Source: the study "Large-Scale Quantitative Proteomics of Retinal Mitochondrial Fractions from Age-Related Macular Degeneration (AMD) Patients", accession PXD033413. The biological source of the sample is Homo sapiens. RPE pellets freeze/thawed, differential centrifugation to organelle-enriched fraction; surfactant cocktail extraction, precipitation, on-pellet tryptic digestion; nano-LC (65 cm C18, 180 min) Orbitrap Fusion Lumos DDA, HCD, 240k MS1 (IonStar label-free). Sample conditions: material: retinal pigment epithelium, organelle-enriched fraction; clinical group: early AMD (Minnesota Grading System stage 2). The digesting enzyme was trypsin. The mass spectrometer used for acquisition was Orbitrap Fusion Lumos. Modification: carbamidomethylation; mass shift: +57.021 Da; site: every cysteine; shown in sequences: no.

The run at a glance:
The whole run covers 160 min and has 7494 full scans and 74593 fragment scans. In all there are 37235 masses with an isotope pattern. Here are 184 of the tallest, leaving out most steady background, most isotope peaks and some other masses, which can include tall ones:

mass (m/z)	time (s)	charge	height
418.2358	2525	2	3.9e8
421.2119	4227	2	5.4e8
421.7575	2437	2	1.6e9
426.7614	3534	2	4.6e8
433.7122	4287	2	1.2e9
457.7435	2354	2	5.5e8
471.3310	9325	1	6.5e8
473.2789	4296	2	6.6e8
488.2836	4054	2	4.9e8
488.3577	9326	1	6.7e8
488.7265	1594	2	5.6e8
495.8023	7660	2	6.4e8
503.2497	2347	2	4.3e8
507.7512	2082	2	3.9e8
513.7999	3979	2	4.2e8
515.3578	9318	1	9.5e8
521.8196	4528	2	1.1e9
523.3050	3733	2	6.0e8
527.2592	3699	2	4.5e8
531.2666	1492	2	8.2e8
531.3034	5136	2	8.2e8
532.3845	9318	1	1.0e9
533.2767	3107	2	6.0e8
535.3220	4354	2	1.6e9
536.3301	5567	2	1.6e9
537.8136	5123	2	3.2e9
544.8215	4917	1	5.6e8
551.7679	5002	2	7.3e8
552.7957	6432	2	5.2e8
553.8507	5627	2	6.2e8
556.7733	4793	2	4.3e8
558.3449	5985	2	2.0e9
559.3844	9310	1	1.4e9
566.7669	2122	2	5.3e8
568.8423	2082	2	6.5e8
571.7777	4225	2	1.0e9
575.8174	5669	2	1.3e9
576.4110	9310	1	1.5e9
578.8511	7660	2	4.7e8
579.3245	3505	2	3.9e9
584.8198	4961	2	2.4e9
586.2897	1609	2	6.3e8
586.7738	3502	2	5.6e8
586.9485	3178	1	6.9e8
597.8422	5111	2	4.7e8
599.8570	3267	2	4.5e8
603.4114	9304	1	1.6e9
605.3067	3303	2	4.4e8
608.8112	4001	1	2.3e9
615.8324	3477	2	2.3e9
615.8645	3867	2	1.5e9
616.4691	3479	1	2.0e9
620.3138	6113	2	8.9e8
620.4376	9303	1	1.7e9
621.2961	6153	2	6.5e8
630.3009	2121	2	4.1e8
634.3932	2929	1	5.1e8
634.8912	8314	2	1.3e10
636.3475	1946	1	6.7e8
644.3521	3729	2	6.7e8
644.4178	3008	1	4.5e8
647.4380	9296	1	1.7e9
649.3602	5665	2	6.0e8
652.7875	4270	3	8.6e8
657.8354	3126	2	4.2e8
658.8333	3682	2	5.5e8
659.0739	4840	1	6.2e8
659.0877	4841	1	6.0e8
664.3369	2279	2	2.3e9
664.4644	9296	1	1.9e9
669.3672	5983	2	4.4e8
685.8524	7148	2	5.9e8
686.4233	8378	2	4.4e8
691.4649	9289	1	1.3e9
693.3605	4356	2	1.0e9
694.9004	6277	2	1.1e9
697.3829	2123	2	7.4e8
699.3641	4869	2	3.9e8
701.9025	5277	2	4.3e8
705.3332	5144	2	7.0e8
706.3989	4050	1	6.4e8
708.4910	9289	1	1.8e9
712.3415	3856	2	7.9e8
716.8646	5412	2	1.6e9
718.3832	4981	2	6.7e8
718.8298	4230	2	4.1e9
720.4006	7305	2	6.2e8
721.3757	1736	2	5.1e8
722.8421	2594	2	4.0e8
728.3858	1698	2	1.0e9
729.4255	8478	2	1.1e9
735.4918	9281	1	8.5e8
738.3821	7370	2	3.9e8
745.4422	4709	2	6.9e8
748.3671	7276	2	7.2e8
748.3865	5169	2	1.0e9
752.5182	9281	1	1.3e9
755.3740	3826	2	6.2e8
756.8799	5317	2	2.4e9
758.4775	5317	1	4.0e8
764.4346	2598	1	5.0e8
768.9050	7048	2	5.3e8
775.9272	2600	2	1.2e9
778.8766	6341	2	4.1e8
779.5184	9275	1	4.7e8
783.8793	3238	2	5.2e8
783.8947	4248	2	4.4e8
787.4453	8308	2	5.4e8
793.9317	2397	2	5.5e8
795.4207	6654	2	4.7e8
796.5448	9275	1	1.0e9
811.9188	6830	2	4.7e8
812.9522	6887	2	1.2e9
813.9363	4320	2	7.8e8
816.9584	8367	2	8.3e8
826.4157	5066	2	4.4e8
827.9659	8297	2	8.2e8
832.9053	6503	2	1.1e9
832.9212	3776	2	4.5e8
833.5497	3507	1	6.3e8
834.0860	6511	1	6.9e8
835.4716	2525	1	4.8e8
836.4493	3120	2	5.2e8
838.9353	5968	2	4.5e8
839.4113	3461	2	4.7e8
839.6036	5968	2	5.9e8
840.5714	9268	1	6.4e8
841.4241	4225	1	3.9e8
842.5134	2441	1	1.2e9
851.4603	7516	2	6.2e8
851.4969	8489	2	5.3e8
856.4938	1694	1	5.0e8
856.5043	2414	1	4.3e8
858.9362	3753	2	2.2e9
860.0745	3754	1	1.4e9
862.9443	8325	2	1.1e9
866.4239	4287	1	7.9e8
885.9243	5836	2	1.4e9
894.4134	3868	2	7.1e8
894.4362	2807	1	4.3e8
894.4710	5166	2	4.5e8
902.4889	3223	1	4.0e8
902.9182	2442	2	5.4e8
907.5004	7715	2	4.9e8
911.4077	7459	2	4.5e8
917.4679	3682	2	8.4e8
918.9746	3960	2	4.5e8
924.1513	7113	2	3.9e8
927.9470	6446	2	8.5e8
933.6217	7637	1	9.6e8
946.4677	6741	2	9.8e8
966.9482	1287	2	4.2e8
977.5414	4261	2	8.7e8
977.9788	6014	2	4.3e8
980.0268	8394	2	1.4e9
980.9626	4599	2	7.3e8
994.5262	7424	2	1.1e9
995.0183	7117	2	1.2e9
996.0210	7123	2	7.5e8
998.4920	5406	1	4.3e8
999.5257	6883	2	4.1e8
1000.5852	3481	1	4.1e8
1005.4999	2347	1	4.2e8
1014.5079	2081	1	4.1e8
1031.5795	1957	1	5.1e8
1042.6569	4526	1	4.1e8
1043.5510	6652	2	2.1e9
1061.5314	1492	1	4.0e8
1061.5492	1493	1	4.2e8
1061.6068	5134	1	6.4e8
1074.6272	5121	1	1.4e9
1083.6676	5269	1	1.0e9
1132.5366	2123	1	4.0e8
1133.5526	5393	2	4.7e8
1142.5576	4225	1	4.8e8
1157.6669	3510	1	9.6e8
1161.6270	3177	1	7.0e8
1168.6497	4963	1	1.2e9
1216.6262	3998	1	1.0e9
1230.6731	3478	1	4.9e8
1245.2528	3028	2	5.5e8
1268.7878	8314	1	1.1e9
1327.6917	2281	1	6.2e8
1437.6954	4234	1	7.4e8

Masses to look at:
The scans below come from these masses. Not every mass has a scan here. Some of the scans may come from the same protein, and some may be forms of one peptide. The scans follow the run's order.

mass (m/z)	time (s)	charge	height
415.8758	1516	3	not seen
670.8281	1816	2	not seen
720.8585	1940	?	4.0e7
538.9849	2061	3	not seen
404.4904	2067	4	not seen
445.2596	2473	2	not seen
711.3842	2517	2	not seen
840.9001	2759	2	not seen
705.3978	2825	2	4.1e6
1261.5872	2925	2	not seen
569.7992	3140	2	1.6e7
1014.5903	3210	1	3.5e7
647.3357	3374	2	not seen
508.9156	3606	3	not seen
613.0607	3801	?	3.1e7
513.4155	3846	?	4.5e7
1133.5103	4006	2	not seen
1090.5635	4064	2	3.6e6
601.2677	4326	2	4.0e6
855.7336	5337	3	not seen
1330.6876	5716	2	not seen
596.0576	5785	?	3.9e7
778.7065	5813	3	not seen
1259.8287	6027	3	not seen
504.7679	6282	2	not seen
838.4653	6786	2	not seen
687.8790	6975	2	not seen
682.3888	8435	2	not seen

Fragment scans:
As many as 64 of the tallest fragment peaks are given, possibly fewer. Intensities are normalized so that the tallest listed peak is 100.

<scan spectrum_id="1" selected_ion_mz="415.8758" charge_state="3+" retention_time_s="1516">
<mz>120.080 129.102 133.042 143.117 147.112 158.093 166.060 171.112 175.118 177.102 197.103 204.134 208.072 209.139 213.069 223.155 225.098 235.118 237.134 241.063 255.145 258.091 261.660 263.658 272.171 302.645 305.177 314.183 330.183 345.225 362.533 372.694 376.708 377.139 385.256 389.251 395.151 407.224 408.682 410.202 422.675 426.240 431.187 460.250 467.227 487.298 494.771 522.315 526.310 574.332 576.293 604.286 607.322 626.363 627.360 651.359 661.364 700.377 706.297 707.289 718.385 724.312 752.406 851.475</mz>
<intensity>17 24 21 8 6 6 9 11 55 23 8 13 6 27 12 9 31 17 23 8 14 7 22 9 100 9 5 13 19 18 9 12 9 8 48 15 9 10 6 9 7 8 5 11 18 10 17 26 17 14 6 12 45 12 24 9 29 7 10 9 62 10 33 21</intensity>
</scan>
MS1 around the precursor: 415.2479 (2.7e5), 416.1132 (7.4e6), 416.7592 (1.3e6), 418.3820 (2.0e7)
Sequence: CPHVTEHIPR (almost certain, 99%)
Source protein: Lanosterol synthase (LSS, P48449)
Peaks accounted for: 133.042 [a1]; 158.093 [y1-NH3]; 175.118 [y1]; 209.139 [int HV-CO]; 235.118 [int PH]; 237.134 [int HV]; 255.145 [y2-NH3]; 258.091 [b2]; 261.660 [y4²⁺]; 272.171 [y2]; 330.183 [y8³⁺]; 362.533 [y9³⁺]; 376.708 [y6²⁺]; 377.139 [b3-H2O]; 385.256 [y3]; 395.151 [b3]; 410.202 [precursor-NH3³⁺]; 426.240 [y7²⁺]; 431.187 [b7²⁺]; 467.227 [int HVTE]; 494.771 [y8²⁺]; 522.315 [y4]; 651.359 [y5]; 706.297 [b6-H2O]; 724.312 [b6]; 752.406 [y6]; 851.475 [y7]

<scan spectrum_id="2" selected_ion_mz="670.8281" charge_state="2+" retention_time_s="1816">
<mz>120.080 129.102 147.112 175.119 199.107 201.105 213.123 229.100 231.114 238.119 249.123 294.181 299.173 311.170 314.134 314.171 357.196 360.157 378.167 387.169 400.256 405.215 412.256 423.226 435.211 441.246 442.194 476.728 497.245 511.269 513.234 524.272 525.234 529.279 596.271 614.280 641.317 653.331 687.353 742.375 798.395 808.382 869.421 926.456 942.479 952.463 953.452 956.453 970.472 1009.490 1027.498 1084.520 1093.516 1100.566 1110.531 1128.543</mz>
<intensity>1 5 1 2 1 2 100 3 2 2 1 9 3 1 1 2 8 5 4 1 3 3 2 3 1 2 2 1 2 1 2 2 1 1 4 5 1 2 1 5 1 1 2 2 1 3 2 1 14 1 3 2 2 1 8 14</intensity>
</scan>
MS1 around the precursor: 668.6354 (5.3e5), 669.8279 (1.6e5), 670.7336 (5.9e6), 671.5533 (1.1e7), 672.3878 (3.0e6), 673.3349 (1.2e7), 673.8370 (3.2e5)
Sequence: GTPMKPN(+0.98)TQATPP (about even, 40%) or GTPMKPNTQ(+0.98)ATPP (less likely, 10%)
Source protein: Intercellular adhesion molecule 1 (ICAM1, P05362), if the peptide is right
Peaks accounted for, assuming the first: 199.107 [int TP]; 201.105 [int PM-CO]; 213.123 [y2]; 229.100 [int PM]; 238.119 [b3-H2O]; 314.134 [int PN(+0.98)T]; 314.171 [y3]; 357.196 [int PMK]; 387.169 [b4]; 442.194 [int PN(+0.98)TQ]; 497.245 [b5-H2O]; 513.234 [int PN(+0.98)TQA]; 614.280 [int PN(+0.98)TQAT]; 808.382 [y8-H2O]; 956.453 [b9]; 1009.490 [b10-H2O]; 1027.498 [b10]; 1110.531 [b11-H2O]; 1128.543 [b11]

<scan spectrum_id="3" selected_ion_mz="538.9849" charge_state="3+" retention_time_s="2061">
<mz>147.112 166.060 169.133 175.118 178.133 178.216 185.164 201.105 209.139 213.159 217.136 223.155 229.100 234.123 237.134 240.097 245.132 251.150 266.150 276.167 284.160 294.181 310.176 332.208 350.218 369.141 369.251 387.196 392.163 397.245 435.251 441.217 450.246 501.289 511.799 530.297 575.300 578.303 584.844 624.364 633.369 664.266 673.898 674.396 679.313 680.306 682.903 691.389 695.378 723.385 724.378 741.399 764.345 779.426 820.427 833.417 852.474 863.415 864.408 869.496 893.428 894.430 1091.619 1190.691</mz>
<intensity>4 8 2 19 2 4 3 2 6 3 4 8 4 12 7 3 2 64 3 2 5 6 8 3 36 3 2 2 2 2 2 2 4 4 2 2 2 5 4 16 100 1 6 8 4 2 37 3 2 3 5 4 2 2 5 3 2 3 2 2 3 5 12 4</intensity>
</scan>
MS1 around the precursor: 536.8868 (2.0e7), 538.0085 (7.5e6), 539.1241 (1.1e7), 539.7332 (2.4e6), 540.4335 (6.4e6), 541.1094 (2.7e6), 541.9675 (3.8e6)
Sequence: LHVPSVIKPTRPDR (almost certain, 99%)
Source protein: Electrogenic sodium bicarbonate cotransporter 4 (SLC4A5, Q9BY07)
Peaks accounted for: 175.118 [y1]; 185.164 [int VI-CO]; 209.139 [int HV-CO]; 213.159 [int VI]; 223.155 [a2]; 237.134 [int HV]; 251.150 [b2]; 266.150 [int VPS-H2O]; 284.160 [int VPS]; 332.208 [b3-H2O]; 350.218 [b3]; 387.196 [y3]; 397.245 [int PSVI]; 435.251 [y7²⁺]; 501.289 [y13³⁺]; 584.844 [y10²⁺]; 624.364 [y11-H2O²⁺]; 633.369 [b6]; 673.898 [y12-H2O²⁺]; 674.396 [y12-NH3²⁺]; 682.903 [y12²⁺]; 723.385 [y6-H2O]; 724.378 [y6-NH3]; 741.399 [y6]; 852.474 [y7-NH3]; 869.496 [y7]

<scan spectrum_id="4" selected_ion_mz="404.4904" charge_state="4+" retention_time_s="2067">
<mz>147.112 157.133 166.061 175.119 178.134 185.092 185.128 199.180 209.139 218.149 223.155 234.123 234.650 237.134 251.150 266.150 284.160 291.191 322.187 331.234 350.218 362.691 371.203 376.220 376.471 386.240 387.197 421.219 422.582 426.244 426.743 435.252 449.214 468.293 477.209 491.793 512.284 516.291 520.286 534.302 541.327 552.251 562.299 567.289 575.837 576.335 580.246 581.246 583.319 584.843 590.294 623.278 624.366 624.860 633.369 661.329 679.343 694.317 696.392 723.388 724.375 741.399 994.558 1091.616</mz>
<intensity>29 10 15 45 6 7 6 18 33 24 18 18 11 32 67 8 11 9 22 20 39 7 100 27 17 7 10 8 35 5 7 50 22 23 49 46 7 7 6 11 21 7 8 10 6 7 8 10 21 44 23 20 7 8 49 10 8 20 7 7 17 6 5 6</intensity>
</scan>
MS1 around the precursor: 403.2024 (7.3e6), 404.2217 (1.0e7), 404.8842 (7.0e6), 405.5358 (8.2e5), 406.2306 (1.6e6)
The same neutral mass as scan 3, at another charge and at about the same time. Shared peaks include scan 3's b2, b3, b6, y1, y3, y6, y7²⁺ and y10²⁺.
Sequence: LHVPSVIKPTRPDR (almost certain, 99%)
Source protein: Electrogenic sodium bicarbonate cotransporter 4 (SLC4A5, Q9BY07)
Peaks accounted for: 175.119 [y1]; 185.092 [int PS]; 209.139 [int HV-CO]; 223.155 [a2]; 237.134 [int HV]; 251.150 [b2]; 266.150 [int VPS-H2O]; 284.160 [int VPS]; 350.218 [b3]; 362.691 [y6-NH3²⁺]; 371.203 [y6²⁺]; 376.220 [y13⁴⁺]; 376.471 [y13⁴⁺ 13C]; 387.197 [y3]; 421.219 [int HVPS]; 422.582 [y11³⁺]; 426.244 [y7-H2O²⁺]; 435.252 [y7²⁺]; 491.793 [y8²⁺]; 516.291 [b5-H2O]; 534.302 [b5]; 541.327 [y9²⁺]; 567.289 [int PTRPD]; 575.837 [y10-H2O²⁺]; 576.335 [y10-NH3²⁺]; 584.843 [y10²⁺]; 624.366 [y11-H2O²⁺]; 624.860 [y11-NH3²⁺]; 633.369 [b6]; 723.388 [y6-H2O]; 724.375 [y6-NH3]; 741.399 [y6]

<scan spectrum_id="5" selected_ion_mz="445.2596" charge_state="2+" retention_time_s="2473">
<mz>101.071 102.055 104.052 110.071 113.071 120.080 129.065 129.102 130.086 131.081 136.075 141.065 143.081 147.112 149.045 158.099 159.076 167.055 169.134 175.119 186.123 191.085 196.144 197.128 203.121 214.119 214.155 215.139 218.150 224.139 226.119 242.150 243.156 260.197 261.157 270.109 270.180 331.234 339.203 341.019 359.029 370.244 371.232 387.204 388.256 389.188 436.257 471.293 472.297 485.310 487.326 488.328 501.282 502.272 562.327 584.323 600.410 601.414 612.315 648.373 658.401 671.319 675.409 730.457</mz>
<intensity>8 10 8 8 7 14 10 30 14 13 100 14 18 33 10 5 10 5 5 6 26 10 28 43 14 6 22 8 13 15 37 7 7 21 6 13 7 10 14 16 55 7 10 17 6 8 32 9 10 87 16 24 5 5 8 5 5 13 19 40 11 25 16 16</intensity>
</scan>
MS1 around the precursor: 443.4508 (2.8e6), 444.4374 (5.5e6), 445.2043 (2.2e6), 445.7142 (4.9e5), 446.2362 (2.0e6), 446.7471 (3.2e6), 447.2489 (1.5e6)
Sequence: QIYPQLK (almost certain, 99%)
Source protein: 3-hydroxyisobutyryl-CoA hydrolase, mitochondrial (HIBCH, Q6NVY1)
Peaks accounted for: 101.071 [a1]; 129.102 [y1-H2O]; 130.086 [y1-NH3]; 136.075 [Y immonium]; 147.112 [y1]; 214.155 [a2]; 224.139 [b2-H2O]; 226.119 [int PQ]; 242.150 [b2]; 243.156 [y4²⁺]; 260.197 [y2]; 339.203 [int PQL]; 370.244 [y3-H2O]; 371.232 [y3-NH3]; 387.204 [b3-H2O]; 388.256 [y3]; 436.257 [precursor-H2O²⁺]; 485.310 [y4]; 502.272 [b4]; 612.315 [b5-H2O]; 648.373 [y5]

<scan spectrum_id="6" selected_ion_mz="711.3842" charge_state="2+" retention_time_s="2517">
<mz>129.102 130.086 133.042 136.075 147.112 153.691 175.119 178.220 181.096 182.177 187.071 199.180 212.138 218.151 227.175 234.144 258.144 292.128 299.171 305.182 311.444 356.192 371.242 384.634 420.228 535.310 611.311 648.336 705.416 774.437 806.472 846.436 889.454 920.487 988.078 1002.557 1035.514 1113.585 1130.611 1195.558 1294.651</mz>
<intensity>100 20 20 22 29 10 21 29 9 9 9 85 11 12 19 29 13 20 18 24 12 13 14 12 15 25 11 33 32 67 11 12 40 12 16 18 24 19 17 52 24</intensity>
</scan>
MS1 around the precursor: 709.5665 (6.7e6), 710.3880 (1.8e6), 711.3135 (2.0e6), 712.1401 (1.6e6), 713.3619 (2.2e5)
Sequence: KYQLDPTASISAK (almost certain, 99%)
Source protein: Non-selective voltage-gated ion channel VDAC2 (VDAC2, P45880)
Peaks accounted for: 129.102 [y1-H2O]; 130.086 [y1-NH3]; 136.075 [Y immonium]; 147.112 [y1]; 218.151 [y2]; 305.182 [y3]; 420.228 [b3]; 648.336 [b5]; 774.437 [y8]; 846.436 [b7]; 889.454 [y9]; 1002.557 [y10]; 1113.585 [y11-NH3]; 1130.611 [y11]

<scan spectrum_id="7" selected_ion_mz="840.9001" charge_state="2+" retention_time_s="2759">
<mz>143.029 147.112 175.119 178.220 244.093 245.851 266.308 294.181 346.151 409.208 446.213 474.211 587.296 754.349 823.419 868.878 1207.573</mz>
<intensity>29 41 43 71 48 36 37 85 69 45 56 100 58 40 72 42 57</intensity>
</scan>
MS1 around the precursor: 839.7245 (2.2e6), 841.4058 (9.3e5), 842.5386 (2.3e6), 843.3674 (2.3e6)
Sequence: (-17.03)-QPHQIQENSVQDFK (highly likely, 90%)
Source protein: Ubiquitin carboxyl-terminal hydrolase 33 (USP33, Q8TEY7)
Peaks accounted for: 147.112 [y1]; 244.093 [int EN]; 294.181 [y2]; 346.151 [b3]; 409.208 [y3]; 446.213 [a4]; 474.211 [b4]; 587.296 [b5]; 1207.573 [y10]

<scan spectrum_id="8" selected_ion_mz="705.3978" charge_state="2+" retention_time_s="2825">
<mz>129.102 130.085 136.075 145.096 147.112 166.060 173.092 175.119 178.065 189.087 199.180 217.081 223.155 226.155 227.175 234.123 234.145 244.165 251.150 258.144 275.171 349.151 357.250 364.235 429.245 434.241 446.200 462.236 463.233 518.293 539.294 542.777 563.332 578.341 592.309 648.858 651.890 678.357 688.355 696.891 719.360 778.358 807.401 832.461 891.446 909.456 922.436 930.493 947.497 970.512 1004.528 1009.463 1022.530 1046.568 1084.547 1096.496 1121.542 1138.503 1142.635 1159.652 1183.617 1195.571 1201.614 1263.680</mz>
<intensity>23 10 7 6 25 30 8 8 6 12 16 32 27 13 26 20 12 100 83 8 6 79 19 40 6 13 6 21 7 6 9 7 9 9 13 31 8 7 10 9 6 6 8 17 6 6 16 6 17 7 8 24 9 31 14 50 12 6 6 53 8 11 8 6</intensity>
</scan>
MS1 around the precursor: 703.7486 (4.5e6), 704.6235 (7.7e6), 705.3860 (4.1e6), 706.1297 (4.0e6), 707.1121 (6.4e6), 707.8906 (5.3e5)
Sequence: IHLVDKWNGLSK (almost certain, 99%)
Source protein: Scavenger receptor class B member 1 (SCARB1, Q8WTV0)
Peaks accounted for: 129.102 [y1-H2O]; 130.085 [y1-NH3]; 147.112 [y1]; 223.155 [a2]; 234.145 [y2]; 251.150 [b2]; 258.144 [int GLS]; 364.235 [b3]; 518.293 [y5]; 578.341 [b5]; 648.858 [y11²⁺]; 696.891 [precursor-NH3²⁺]; 832.461 [y7]; 947.497 [y8]; 1046.568 [y9]; 1142.635 [y10-NH3]; 1159.652 [y10]; 1263.680 [b11]

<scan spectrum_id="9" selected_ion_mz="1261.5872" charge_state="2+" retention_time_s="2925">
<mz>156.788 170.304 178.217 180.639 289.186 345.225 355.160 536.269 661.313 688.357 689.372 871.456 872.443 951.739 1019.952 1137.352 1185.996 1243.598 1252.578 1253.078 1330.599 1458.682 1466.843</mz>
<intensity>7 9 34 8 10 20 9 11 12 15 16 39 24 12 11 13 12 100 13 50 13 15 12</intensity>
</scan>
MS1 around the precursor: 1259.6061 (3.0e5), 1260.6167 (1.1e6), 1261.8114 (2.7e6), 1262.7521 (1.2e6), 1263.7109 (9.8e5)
Sequence: QKDIFAMDDKSENEPIENEAAK (highly likely, 90%)
Source protein: Succinate--CoA ligase [GDP-forming] subunit beta, mitochondrial (SUCLG2, Q96I99)
Peaks accounted for: 289.186 [y3]; 355.160 [b3-NH3]; 661.313 [y6]; 871.456 [y8]; 1243.598 [y11]; 1252.578 [precursor-H2O²⁺]; 1253.078 [precursor-NH3²⁺]; 1330.599 [y12]; 1458.682 [y13]

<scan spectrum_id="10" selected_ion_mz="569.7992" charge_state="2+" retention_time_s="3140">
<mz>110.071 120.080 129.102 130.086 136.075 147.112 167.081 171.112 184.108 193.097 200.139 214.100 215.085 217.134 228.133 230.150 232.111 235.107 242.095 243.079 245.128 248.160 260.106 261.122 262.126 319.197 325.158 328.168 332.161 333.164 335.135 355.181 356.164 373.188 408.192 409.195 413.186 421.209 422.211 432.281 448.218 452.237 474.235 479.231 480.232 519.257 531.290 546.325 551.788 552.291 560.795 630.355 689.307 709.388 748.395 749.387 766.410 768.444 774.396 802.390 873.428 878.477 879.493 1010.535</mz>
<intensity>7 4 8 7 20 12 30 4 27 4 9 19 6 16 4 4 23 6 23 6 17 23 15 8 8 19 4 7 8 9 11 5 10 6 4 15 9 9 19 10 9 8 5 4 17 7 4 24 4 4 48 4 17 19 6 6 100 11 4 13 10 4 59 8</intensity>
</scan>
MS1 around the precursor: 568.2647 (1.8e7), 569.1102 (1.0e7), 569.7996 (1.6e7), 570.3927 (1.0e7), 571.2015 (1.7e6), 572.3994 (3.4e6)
Sequence: QMIGYNLATK (almost certain, 99%)
Source protein: Succinate--CoA ligase [GDP-forming] subunit beta, mitochondrial (SUCLG2, Q96I99)
Peaks accounted for: 129.102 [y1-H2O]; 130.086 [y1-NH3]; 136.075 [Y immonium]; 147.112 [y1]; 171.112 [int IG]; 200.139 [int NL-CO]; 228.133 [int NL]; 230.150 [y2-H2O]; 232.111 [a2]; 242.095 [b2-H2O]; 243.079 [b2-NH3]; 248.160 [y2]; 260.106 [b2]; 319.197 [y3]; 335.135 [int GYN]; 355.181 [b3-H2O]; 356.164 [b3-NH3]; 373.188 [b3]; 413.186 [b4-NH3]; 432.281 [y4]; 448.218 [int IGYN]; 546.325 [y5]; 560.795 [precursor-H2O²⁺]; 689.307 [b6-H2O]; 709.388 [y6]; 748.395 [y7-H2O]; 749.387 [y7-NH3]; 766.410 [y7]; 802.390 [b7-H2O]; 873.428 [b8-H2O]; 879.493 [y8]; 1010.535 [y9]

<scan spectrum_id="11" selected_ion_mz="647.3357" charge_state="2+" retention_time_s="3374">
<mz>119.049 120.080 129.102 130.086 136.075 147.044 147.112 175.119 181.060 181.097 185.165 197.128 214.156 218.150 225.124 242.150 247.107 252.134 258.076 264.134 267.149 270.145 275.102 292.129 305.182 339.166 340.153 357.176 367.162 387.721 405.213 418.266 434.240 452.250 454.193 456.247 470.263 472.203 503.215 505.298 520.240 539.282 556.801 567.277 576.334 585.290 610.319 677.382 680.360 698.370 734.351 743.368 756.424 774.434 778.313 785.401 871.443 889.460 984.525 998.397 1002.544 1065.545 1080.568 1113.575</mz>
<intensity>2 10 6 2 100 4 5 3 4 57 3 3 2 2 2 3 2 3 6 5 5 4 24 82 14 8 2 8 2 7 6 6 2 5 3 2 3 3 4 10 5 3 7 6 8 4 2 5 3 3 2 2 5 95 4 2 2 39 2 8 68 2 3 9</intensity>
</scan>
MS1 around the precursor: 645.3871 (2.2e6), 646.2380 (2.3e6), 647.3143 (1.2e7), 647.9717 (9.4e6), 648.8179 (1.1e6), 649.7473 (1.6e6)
Relative to scan 6, this peptide measures about 128.10 Da lighter. The peaks in common include that scan's y1, y2, y3, y8, y9 and y10. Shifted by that mass: scan 6's b3 to 292.129 (b2 here), b5 to 520.240 (b4 here).
Sequence: YQLDPTASISAK (almost certain, 99%)
Source protein: Non-selective voltage-gated ion channel VDAC2 (VDAC2, P45880)
Peaks accounted for: 129.102 [y1-H2O]; 130.086 [y1-NH3]; 136.075 [Y immonium]; 147.112 [y1]; 214.156 [int QL-CO]; 218.150 [y2]; 242.150 [int QL]; 252.134 [int PTA-H2O]; 264.134 [a2]; 270.145 [int PTA]; 275.102 [b2-NH3]; 292.129 [b2]; 305.182 [y3]; 357.176 [int QLD]; 387.721 [y8²⁺]; 405.213 [b3]; 418.266 [y4]; 470.263 [int PTASI]; 503.215 [b4-NH3]; 505.298 [y5]; 520.240 [b4]; 556.801 [y11-H2O²⁺]; 576.334 [y6]; 677.382 [y7]; 756.424 [y8-H2O]; 774.434 [y8]; 871.443 [y9-H2O]; 889.460 [y9]; 1002.544 [y10]; 1113.575 [y11-NH3]

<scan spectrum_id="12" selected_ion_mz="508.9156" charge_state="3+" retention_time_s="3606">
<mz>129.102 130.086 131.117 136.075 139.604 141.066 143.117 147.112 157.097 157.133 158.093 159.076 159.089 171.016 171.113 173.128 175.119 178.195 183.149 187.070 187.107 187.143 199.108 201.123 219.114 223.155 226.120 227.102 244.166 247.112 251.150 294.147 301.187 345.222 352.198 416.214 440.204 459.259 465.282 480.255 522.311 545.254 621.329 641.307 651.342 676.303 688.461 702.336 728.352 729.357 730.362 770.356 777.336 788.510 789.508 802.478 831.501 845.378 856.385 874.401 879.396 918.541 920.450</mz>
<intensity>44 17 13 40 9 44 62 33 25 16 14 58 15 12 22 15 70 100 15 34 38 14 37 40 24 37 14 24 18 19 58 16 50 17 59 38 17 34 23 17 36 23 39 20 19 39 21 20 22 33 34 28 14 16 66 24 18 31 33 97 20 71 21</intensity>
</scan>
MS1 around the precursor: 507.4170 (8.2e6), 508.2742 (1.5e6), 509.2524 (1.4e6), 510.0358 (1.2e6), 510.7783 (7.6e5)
Sequence: unassigned

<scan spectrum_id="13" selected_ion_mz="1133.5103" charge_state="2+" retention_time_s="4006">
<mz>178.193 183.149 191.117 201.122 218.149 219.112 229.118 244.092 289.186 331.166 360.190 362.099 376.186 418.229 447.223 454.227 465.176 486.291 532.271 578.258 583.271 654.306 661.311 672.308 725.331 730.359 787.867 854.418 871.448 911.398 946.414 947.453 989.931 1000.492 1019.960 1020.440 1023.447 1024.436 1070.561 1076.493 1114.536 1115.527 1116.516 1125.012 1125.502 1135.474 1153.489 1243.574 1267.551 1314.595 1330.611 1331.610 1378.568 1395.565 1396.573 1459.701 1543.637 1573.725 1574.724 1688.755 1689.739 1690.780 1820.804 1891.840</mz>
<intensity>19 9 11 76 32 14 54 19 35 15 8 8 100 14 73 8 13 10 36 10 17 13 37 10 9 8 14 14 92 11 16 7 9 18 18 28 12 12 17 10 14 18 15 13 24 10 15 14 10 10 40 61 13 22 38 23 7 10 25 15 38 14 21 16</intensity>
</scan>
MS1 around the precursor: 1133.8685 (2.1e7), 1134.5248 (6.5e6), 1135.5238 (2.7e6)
Compared with scan 9, this peptide measures about 256.15 Da lighter. Shared peaks include that scan's y3, y6, y8, y11 and y12.
Sequence: DIFAMDDKSENEPIENEAAK (almost certain, 99%)
Source protein: Succinate--CoA ligase [GDP-forming] subunit beta, mitochondrial (SUCLG2, Q96I99)
Peaks accounted for: 191.117 [int FA-CO]; 201.122 [a2]; 218.149 [y2]; 219.112 [int FA]; 229.118 [b2]; 244.092 [int EN]; 289.186 [y3]; 362.099 [int MDD]; 376.186 [b3]; 418.229 [y4]; 447.223 [b4]; 454.227 [int NEPI]; 465.176 [int FAMD]; 532.271 [y5]; 578.258 [b5]; 583.271 [int PIENE]; 654.306 [int PIENEA]; 661.311 [y6]; 854.418 [y8-NH3]; 871.448 [y8]; 1000.492 [y9]; 1023.447 [b9]; 1114.536 [y10]; 1243.574 [y11]; 1330.611 [y12]; 1331.610 [y12 13C]; 1395.565 [b12]; 1573.725 [y14]; 1688.755 [y15]

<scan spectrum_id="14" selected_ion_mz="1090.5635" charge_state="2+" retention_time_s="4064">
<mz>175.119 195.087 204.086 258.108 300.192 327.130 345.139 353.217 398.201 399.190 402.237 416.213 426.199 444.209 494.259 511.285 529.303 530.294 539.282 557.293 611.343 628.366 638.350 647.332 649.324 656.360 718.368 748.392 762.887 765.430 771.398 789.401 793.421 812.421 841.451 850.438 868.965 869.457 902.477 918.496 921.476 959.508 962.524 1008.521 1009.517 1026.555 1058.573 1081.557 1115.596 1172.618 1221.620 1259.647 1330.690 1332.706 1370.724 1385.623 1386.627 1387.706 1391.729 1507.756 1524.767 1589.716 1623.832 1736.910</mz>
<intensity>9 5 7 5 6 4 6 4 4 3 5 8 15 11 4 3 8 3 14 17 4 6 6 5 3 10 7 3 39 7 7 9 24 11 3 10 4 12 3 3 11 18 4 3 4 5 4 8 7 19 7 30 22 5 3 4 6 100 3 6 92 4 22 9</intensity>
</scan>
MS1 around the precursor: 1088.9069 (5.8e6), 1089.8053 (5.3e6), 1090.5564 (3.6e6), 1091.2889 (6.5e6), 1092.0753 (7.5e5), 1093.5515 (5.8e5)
Sequence: AGESVLVHGASGGVGLAACQIAR (almost certain, 99%)
Source protein: Quinone oxidoreductase (CRYZ, Q08257)
Peaks accounted for: 175.119 [y1]; 195.087 [int HG]; 258.108 [b3]; 300.192 [int SVL]; 327.130 [b4-H2O]; 345.139 [b4]; 416.213 [a5]; 426.199 [b5-H2O]; 444.209 [b5]; 539.282 [b6-H2O]; 557.293 [b6]; 628.366 [a7]; 638.350 [b7-H2O]; 647.332 [y5]; 656.360 [b7]; 718.368 [y6]; 762.887 [y16²⁺]; 789.401 [y7]; 793.421 [b8]; 812.421 [y17²⁺]; 850.438 [b9]; 868.965 [y18²⁺]; 902.477 [y8]; 918.496 [y19²⁺]; 921.476 [b10]; 959.508 [y9]; 1008.521 [b11]; 1058.573 [y10]; 1081.557 [precursor-H2O²⁺]; 1115.596 [y11]; 1172.618 [y12]; 1221.620 [b14]; 1259.647 [y13]; 1330.690 [y14]; 1387.706 [y15]; 1391.729 [b16]; 1507.756 [y16-NH3]; 1524.767 [y16]; 1623.832 [y17]; 1736.910 [y18]

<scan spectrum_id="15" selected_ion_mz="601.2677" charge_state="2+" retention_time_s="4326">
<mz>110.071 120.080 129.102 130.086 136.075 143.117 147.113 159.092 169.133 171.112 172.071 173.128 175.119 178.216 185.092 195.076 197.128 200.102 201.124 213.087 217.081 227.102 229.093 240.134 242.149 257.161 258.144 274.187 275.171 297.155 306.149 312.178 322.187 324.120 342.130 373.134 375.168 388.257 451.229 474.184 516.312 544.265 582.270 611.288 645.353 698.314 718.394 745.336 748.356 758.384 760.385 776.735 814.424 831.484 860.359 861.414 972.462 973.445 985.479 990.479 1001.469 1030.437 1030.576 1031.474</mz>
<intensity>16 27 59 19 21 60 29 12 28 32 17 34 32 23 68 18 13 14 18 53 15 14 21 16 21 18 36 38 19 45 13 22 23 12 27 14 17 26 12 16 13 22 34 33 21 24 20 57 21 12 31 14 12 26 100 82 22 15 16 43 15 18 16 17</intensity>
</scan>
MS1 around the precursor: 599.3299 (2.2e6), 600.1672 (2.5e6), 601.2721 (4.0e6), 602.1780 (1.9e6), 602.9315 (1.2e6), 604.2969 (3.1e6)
Sequence: GNGLDYMEFR (almost certain, 99%)
Source protein: Electrogenic sodium bicarbonate cotransporter 4 (SLC4A5, Q9BY07)
Peaks accounted for: 120.080 [F immonium]; 136.075 [Y immonium]; 172.071 [b2]; 175.119 [y1]; 229.093 [b3]; 322.187 [y2]; 451.229 [y3]; 582.270 [y4]; 745.336 [y5]; 860.359 [y6]; 973.445 [y7]
Further peaks fit a co-eluting peptide: AVAQLSLELEK, charge 2, m/z 600.84; its peaks: 147.113 [y1]; 171.112 [b2]; 242.149 [b3]; 718.394 [y6]; 831.484 [y7]; 1030.576 [y9]

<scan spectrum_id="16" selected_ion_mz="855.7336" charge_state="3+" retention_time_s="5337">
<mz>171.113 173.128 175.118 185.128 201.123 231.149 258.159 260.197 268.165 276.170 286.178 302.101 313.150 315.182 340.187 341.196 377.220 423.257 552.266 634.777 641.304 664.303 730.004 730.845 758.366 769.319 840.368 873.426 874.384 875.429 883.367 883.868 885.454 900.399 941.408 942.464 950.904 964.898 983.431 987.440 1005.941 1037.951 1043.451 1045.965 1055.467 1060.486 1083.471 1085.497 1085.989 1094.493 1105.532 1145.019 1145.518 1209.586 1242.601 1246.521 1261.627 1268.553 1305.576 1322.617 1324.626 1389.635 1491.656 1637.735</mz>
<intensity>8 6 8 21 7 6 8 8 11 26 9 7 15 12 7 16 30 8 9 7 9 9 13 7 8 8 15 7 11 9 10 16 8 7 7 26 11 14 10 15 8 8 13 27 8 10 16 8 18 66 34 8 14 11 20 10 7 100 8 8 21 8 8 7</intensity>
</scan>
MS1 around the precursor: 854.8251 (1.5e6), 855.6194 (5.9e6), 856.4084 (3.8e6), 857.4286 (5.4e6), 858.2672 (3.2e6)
Sequence: unknown

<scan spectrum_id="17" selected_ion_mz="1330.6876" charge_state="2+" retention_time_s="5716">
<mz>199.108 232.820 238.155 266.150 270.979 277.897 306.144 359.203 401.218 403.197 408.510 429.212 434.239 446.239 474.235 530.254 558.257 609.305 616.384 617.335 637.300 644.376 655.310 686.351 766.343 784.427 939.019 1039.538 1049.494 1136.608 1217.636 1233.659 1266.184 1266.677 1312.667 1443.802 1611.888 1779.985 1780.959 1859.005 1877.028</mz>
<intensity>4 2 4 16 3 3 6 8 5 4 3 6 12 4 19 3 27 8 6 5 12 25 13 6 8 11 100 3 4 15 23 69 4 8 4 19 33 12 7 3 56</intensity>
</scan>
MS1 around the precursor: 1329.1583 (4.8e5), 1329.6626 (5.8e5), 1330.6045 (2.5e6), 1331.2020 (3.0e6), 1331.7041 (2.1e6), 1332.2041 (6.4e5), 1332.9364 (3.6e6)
Sequence: EPPPAYEPPAPAPLPPPSAPSLQPSR (highly likely, 90%)
Source protein: Secretory carrier-associated membrane protein 3 (SCAMP3, O14828)
Peaks accounted for: 199.108 [a2]; 266.150 [int PPA]; 306.144 [b3-H2O]; 359.203 [y3]; 403.197 [b4-H2O]; 429.212 [int PPAY]; 434.239 [int PPAPA]; 474.235 [b5-H2O]; 558.257 [int PPAYE]; 637.300 [b6-H2O]; 655.310 [b6]; 766.343 [b7-H2O]; 784.427 [y7]; 939.019 [y19²⁺]; 1049.494 [b10]; 1136.608 [y11]; 1217.636 [y24²⁺]; 1233.659 [y12]; 1266.184 [y25²⁺]; 1266.677 [y25²⁺ 13C]; 1443.802 [y14]; 1611.888 [y16]; 1779.985 [y18]; 1859.005 [y19-H2O]; 1877.028 [y19]

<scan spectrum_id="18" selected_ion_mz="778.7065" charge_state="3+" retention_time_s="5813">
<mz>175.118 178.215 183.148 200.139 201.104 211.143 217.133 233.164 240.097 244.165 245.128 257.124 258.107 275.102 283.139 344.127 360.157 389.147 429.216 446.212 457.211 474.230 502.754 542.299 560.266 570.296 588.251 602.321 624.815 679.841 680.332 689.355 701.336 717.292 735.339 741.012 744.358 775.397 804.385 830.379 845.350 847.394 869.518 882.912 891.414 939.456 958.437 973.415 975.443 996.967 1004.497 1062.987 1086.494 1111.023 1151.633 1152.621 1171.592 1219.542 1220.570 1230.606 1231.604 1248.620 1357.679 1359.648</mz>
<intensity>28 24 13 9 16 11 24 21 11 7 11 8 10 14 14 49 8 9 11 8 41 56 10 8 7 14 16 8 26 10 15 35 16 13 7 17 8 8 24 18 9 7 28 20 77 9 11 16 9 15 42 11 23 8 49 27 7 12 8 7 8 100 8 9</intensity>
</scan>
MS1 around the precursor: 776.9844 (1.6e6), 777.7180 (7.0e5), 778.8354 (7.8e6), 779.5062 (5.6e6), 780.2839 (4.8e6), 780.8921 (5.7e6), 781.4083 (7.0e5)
Sequence: IPMDIMEQQPFLSDSKPSDR (almost certain, 99%)
Source protein: Electrogenic sodium bicarbonate cotransporter 1 (SLC4A4, Q9Y6R1)
Peaks accounted for: 175.118 [y1]; 183.148 [a2]; 211.143 [b2]; 217.133 [int PF-CO]; 240.097 [int EQ-H2O]; 245.128 [int PF]; 257.124 [int QQ]; 258.107 [int EQ]; 344.127 [int PMD]; 360.157 [int MDI]; 389.147 [int MEQ]; 429.216 [a4]; 446.212 [y8²⁺]; 457.211 [b4]; 474.230 [y4]; 502.754 [y9²⁺]; 542.299 [a5]; 570.296 [b5]; 588.251 [int PMDIM]; 602.321 [y5]; 624.815 [y11²⁺]; 679.841 [y12-H2O²⁺]; 680.332 [y12-NH3²⁺]; 689.355 [y6]; 701.336 [b6]; 717.292 [int PMDIME]; 741.012 [y19³⁺]; 744.358 [y13-NH3²⁺]; 804.385 [y7]; 830.379 [b7]; 882.912 [y15²⁺]; 891.414 [y8]; 939.456 [y16²⁺]; 958.437 [b8]; 996.967 [y17²⁺]; 1004.497 [y9]; 1086.494 [b9]; 1111.023 [y19²⁺]; 1230.606 [y11-H2O]; 1231.604 [y11-NH3]; 1248.620 [y11]; 1359.648 [y12-NH3]

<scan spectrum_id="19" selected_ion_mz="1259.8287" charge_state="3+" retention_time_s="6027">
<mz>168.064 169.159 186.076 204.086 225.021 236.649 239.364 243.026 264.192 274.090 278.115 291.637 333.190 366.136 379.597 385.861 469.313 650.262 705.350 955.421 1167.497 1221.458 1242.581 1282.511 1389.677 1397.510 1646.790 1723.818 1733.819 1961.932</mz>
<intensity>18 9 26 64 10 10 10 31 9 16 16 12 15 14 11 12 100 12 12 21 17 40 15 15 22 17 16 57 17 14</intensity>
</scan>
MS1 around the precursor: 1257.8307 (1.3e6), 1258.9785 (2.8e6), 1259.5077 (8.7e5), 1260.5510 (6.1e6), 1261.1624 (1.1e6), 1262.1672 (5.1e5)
Sequence: not identified

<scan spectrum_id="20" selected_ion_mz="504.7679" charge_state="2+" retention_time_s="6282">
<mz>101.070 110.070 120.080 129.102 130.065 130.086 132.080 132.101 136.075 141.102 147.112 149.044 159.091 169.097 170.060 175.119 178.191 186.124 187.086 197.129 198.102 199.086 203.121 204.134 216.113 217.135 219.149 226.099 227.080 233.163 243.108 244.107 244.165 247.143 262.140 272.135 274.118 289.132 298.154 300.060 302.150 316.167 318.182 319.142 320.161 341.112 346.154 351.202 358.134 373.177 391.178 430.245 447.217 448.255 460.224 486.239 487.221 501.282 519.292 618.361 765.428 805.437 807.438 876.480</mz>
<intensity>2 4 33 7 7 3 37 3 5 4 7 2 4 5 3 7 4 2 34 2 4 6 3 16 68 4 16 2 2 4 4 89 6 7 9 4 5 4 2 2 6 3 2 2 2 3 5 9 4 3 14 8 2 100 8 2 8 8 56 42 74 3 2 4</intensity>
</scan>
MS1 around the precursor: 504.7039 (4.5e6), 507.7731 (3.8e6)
Sequence: GWFVAPFGK (almost certain, 99%)
Source protein: Electrogenic sodium bicarbonate cotransporter 4 (SLC4A5, Q9BY07)
Peaks accounted for: 120.080 [F immonium]; 129.102 [y1-H2O]; 130.086 [y1-NH3]; 141.102 [int AP-CO]; 147.112 [y1]; 159.091 [W immonium]; 169.097 [int AP]; 186.124 [y2-H2O]; 204.134 [y2]; 216.113 [a2]; 219.149 [int FV-CO]; 226.099 [b2-H2O]; 244.107 [b2]; 247.143 [int FV]; 302.150 [int PFG]; 316.167 [int APF]; 318.182 [int FVA]; 351.202 [y3]; 391.178 [b3]; 430.245 [y4-H2O]; 448.255 [y4]; 519.292 [y5]; 618.361 [y6]; 765.428 [y7]

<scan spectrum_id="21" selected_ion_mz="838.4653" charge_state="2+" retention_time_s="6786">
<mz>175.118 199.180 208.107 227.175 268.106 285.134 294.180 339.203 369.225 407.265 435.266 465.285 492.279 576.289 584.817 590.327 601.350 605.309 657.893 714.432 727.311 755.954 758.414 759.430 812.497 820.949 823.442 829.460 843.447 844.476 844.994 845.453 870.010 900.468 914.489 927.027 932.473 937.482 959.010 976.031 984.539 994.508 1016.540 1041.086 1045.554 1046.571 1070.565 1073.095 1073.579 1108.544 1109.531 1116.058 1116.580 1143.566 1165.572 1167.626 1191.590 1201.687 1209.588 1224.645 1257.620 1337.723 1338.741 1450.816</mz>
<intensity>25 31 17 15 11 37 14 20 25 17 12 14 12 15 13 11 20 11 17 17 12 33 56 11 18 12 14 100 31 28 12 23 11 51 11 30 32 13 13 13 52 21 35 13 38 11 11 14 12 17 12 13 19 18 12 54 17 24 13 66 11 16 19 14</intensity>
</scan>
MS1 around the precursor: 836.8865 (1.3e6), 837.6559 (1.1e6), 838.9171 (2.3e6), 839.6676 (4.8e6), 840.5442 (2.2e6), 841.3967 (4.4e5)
Sequence: QPLLGPGLGPGLGASWR (almost certain, 99%)
Source protein: Solute carrier family 49 member 4 (SLC49A4, Q96SL1)
Peaks accounted for: 175.118 [y1]; 208.107 [b2-H2O]; 339.203 [b3]; 492.279 [b5-NH3]; 576.289 [y5]; 829.460 [precursor-H2O²⁺]; 843.447 [y8]; 900.468 [y9]; 1070.565 [y11]; 1167.626 [y12]; 1224.645 [y13]; 1337.723 [y14]; 1450.816 [y15]

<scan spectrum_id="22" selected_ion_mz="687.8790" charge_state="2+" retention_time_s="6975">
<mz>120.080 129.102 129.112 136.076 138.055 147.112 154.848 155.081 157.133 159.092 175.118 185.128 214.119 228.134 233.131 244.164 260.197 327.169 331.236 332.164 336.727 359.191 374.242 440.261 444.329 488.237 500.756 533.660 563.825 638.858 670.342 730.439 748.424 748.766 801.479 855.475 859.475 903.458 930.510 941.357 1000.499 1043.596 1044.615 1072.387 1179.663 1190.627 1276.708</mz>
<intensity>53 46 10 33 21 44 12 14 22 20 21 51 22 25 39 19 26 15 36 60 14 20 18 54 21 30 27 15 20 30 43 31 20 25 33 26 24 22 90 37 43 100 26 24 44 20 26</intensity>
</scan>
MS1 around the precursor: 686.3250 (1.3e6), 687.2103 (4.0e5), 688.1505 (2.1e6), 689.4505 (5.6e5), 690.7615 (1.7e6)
Sequence: LAM(+15.99)LEEDLLALK (almost certain, 99%)
Source protein: 3-hydroxyisobutyryl-CoA hydrolase, mitochondrial (HIBCH, Q6NVY1)
Peaks accounted for: 129.102 [y1-H2O]; 147.112 [y1]; 157.133 [a2]; 185.128 [b2]; 260.197 [y2]; 331.236 [y3]; 332.164 [b3]; 801.479 [y7]; 930.510 [y8]; 1043.596 [y9]; 1190.627 [y10]

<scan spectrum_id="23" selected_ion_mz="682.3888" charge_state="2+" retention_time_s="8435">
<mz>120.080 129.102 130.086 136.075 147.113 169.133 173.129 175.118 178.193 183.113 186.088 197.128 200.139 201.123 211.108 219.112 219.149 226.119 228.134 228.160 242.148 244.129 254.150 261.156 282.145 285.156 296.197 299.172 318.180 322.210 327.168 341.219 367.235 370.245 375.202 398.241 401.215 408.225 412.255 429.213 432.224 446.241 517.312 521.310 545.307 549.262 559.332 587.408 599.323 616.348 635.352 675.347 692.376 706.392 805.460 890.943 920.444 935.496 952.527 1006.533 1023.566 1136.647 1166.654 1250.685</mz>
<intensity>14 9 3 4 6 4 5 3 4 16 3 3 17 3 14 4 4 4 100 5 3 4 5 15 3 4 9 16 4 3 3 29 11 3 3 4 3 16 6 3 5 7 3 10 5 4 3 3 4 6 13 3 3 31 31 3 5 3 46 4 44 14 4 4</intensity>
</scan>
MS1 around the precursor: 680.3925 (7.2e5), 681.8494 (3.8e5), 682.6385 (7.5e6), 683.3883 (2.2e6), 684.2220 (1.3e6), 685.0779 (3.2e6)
Sequence: LNLAFVANLFNK (almost certain, 99%)
Source protein: Plastin-3 (PLS3, P13797)
Peaks accounted for: 120.080 [F immonium]; 129.102 [y1-H2O]; 130.086 [y1-NH3]; 147.113 [y1]; 186.088 [int AN]; 200.139 [a2]; 211.108 [b2-NH3]; 219.112 [int AF]; 228.134 [b2]; 244.129 [y2-NH3]; 261.156 [y2]; 285.156 [int VAN]; 299.172 [int NLA]; 318.180 [int AFV]; 341.219 [b3]; 375.202 [int NLF]; 398.241 [int VANL]; 408.225 [y3]; 412.255 [b4]; 432.224 [int FVAN]; 446.241 [int NLAF]; 521.310 [y4]; 559.332 [b5]; 635.352 [y5]; 706.392 [y6]; 805.460 [y7]; 935.496 [y8-NH3]; 952.527 [y8]; 1006.533 [y9-NH3]; 1023.566 [y9]; 1136.647 [y10]; 1250.685 [y11]

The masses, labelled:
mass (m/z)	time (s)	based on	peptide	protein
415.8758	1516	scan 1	CPHVTEHIPR	LSS
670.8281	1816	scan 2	GTPMKPN(+0.98)TQATPP (only a guess)	ICAM1, if the peptide is right
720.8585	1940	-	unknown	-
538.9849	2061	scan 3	LHVPSVIKPTRPDR	SLC4A5
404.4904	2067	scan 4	LHVPSVIKPTRPDR	SLC4A5
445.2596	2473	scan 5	QIYPQLK	HIBCH
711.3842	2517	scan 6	KYQLDPTASISAK	VDAC2
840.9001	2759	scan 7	(-17.03)-QPHQIQENSVQDFK	USP33
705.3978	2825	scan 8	IHLVDKWNGLSK	SCARB1
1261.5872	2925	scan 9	QKDIFAMDDKSENEPIENEAAK	SUCLG2
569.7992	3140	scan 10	QMIGYNLATK	SUCLG2
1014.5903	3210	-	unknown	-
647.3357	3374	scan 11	YQLDPTASISAK	VDAC2
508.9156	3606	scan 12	unknown	-
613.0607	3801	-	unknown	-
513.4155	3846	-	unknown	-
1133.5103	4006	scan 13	DIFAMDDKSENEPIENEAAK	SUCLG2
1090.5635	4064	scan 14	AGESVLVHGASGGVGLAACQIAR	CRYZ
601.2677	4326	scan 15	GNGLDYMEFR	SLC4A5
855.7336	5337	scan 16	unknown	-
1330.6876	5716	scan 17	EPPPAYEPPAPAPLPPPSAPSLQPSR	SCAMP3
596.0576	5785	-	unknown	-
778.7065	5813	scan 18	IPMDIMEQQPFLSDSKPSDR	SLC4A4
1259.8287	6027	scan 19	unknown	-
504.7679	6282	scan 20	GWFVAPFGK	SLC4A5
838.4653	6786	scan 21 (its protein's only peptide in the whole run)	QPLLGPGLGPGLGASWR	SLC49A4 (rests on one peptide)
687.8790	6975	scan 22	LAM(+15.99)LEEDLLALK	HIBCH
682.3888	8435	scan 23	LNLAFVANLFNK	PLS3

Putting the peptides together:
- Scans 3, 4, 15 and 20: 3 peptides of Electrogenic sodium bicarbonate cotransporter 4 (SLC4A5, Q9BY07). These scans cover residues 597-606 and 804-826 of its 1137 residues.
- Scans 5 and 22: 2 peptides of 3-hydroxyisobutyryl-CoA hydrolase, mitochondrial (HIBCH, Q6NVY1). These scans cover residues 67-73 and 222-233 of its 386 residues.
- Scans 6 and 11: 2 peptides of Non-selective voltage-gated ion channel VDAC2 (VDAC2, P45880). These scans cover residues 235-247 of its 294 residues.
- Scans 9, 10 and 13: 3 peptides of Succinate--CoA ligase [GDP-forming] subunit beta, mitochondrial (SUCLG2, Q96I99). These scans cover residues 119-128 and 270-291 of its 432 residues.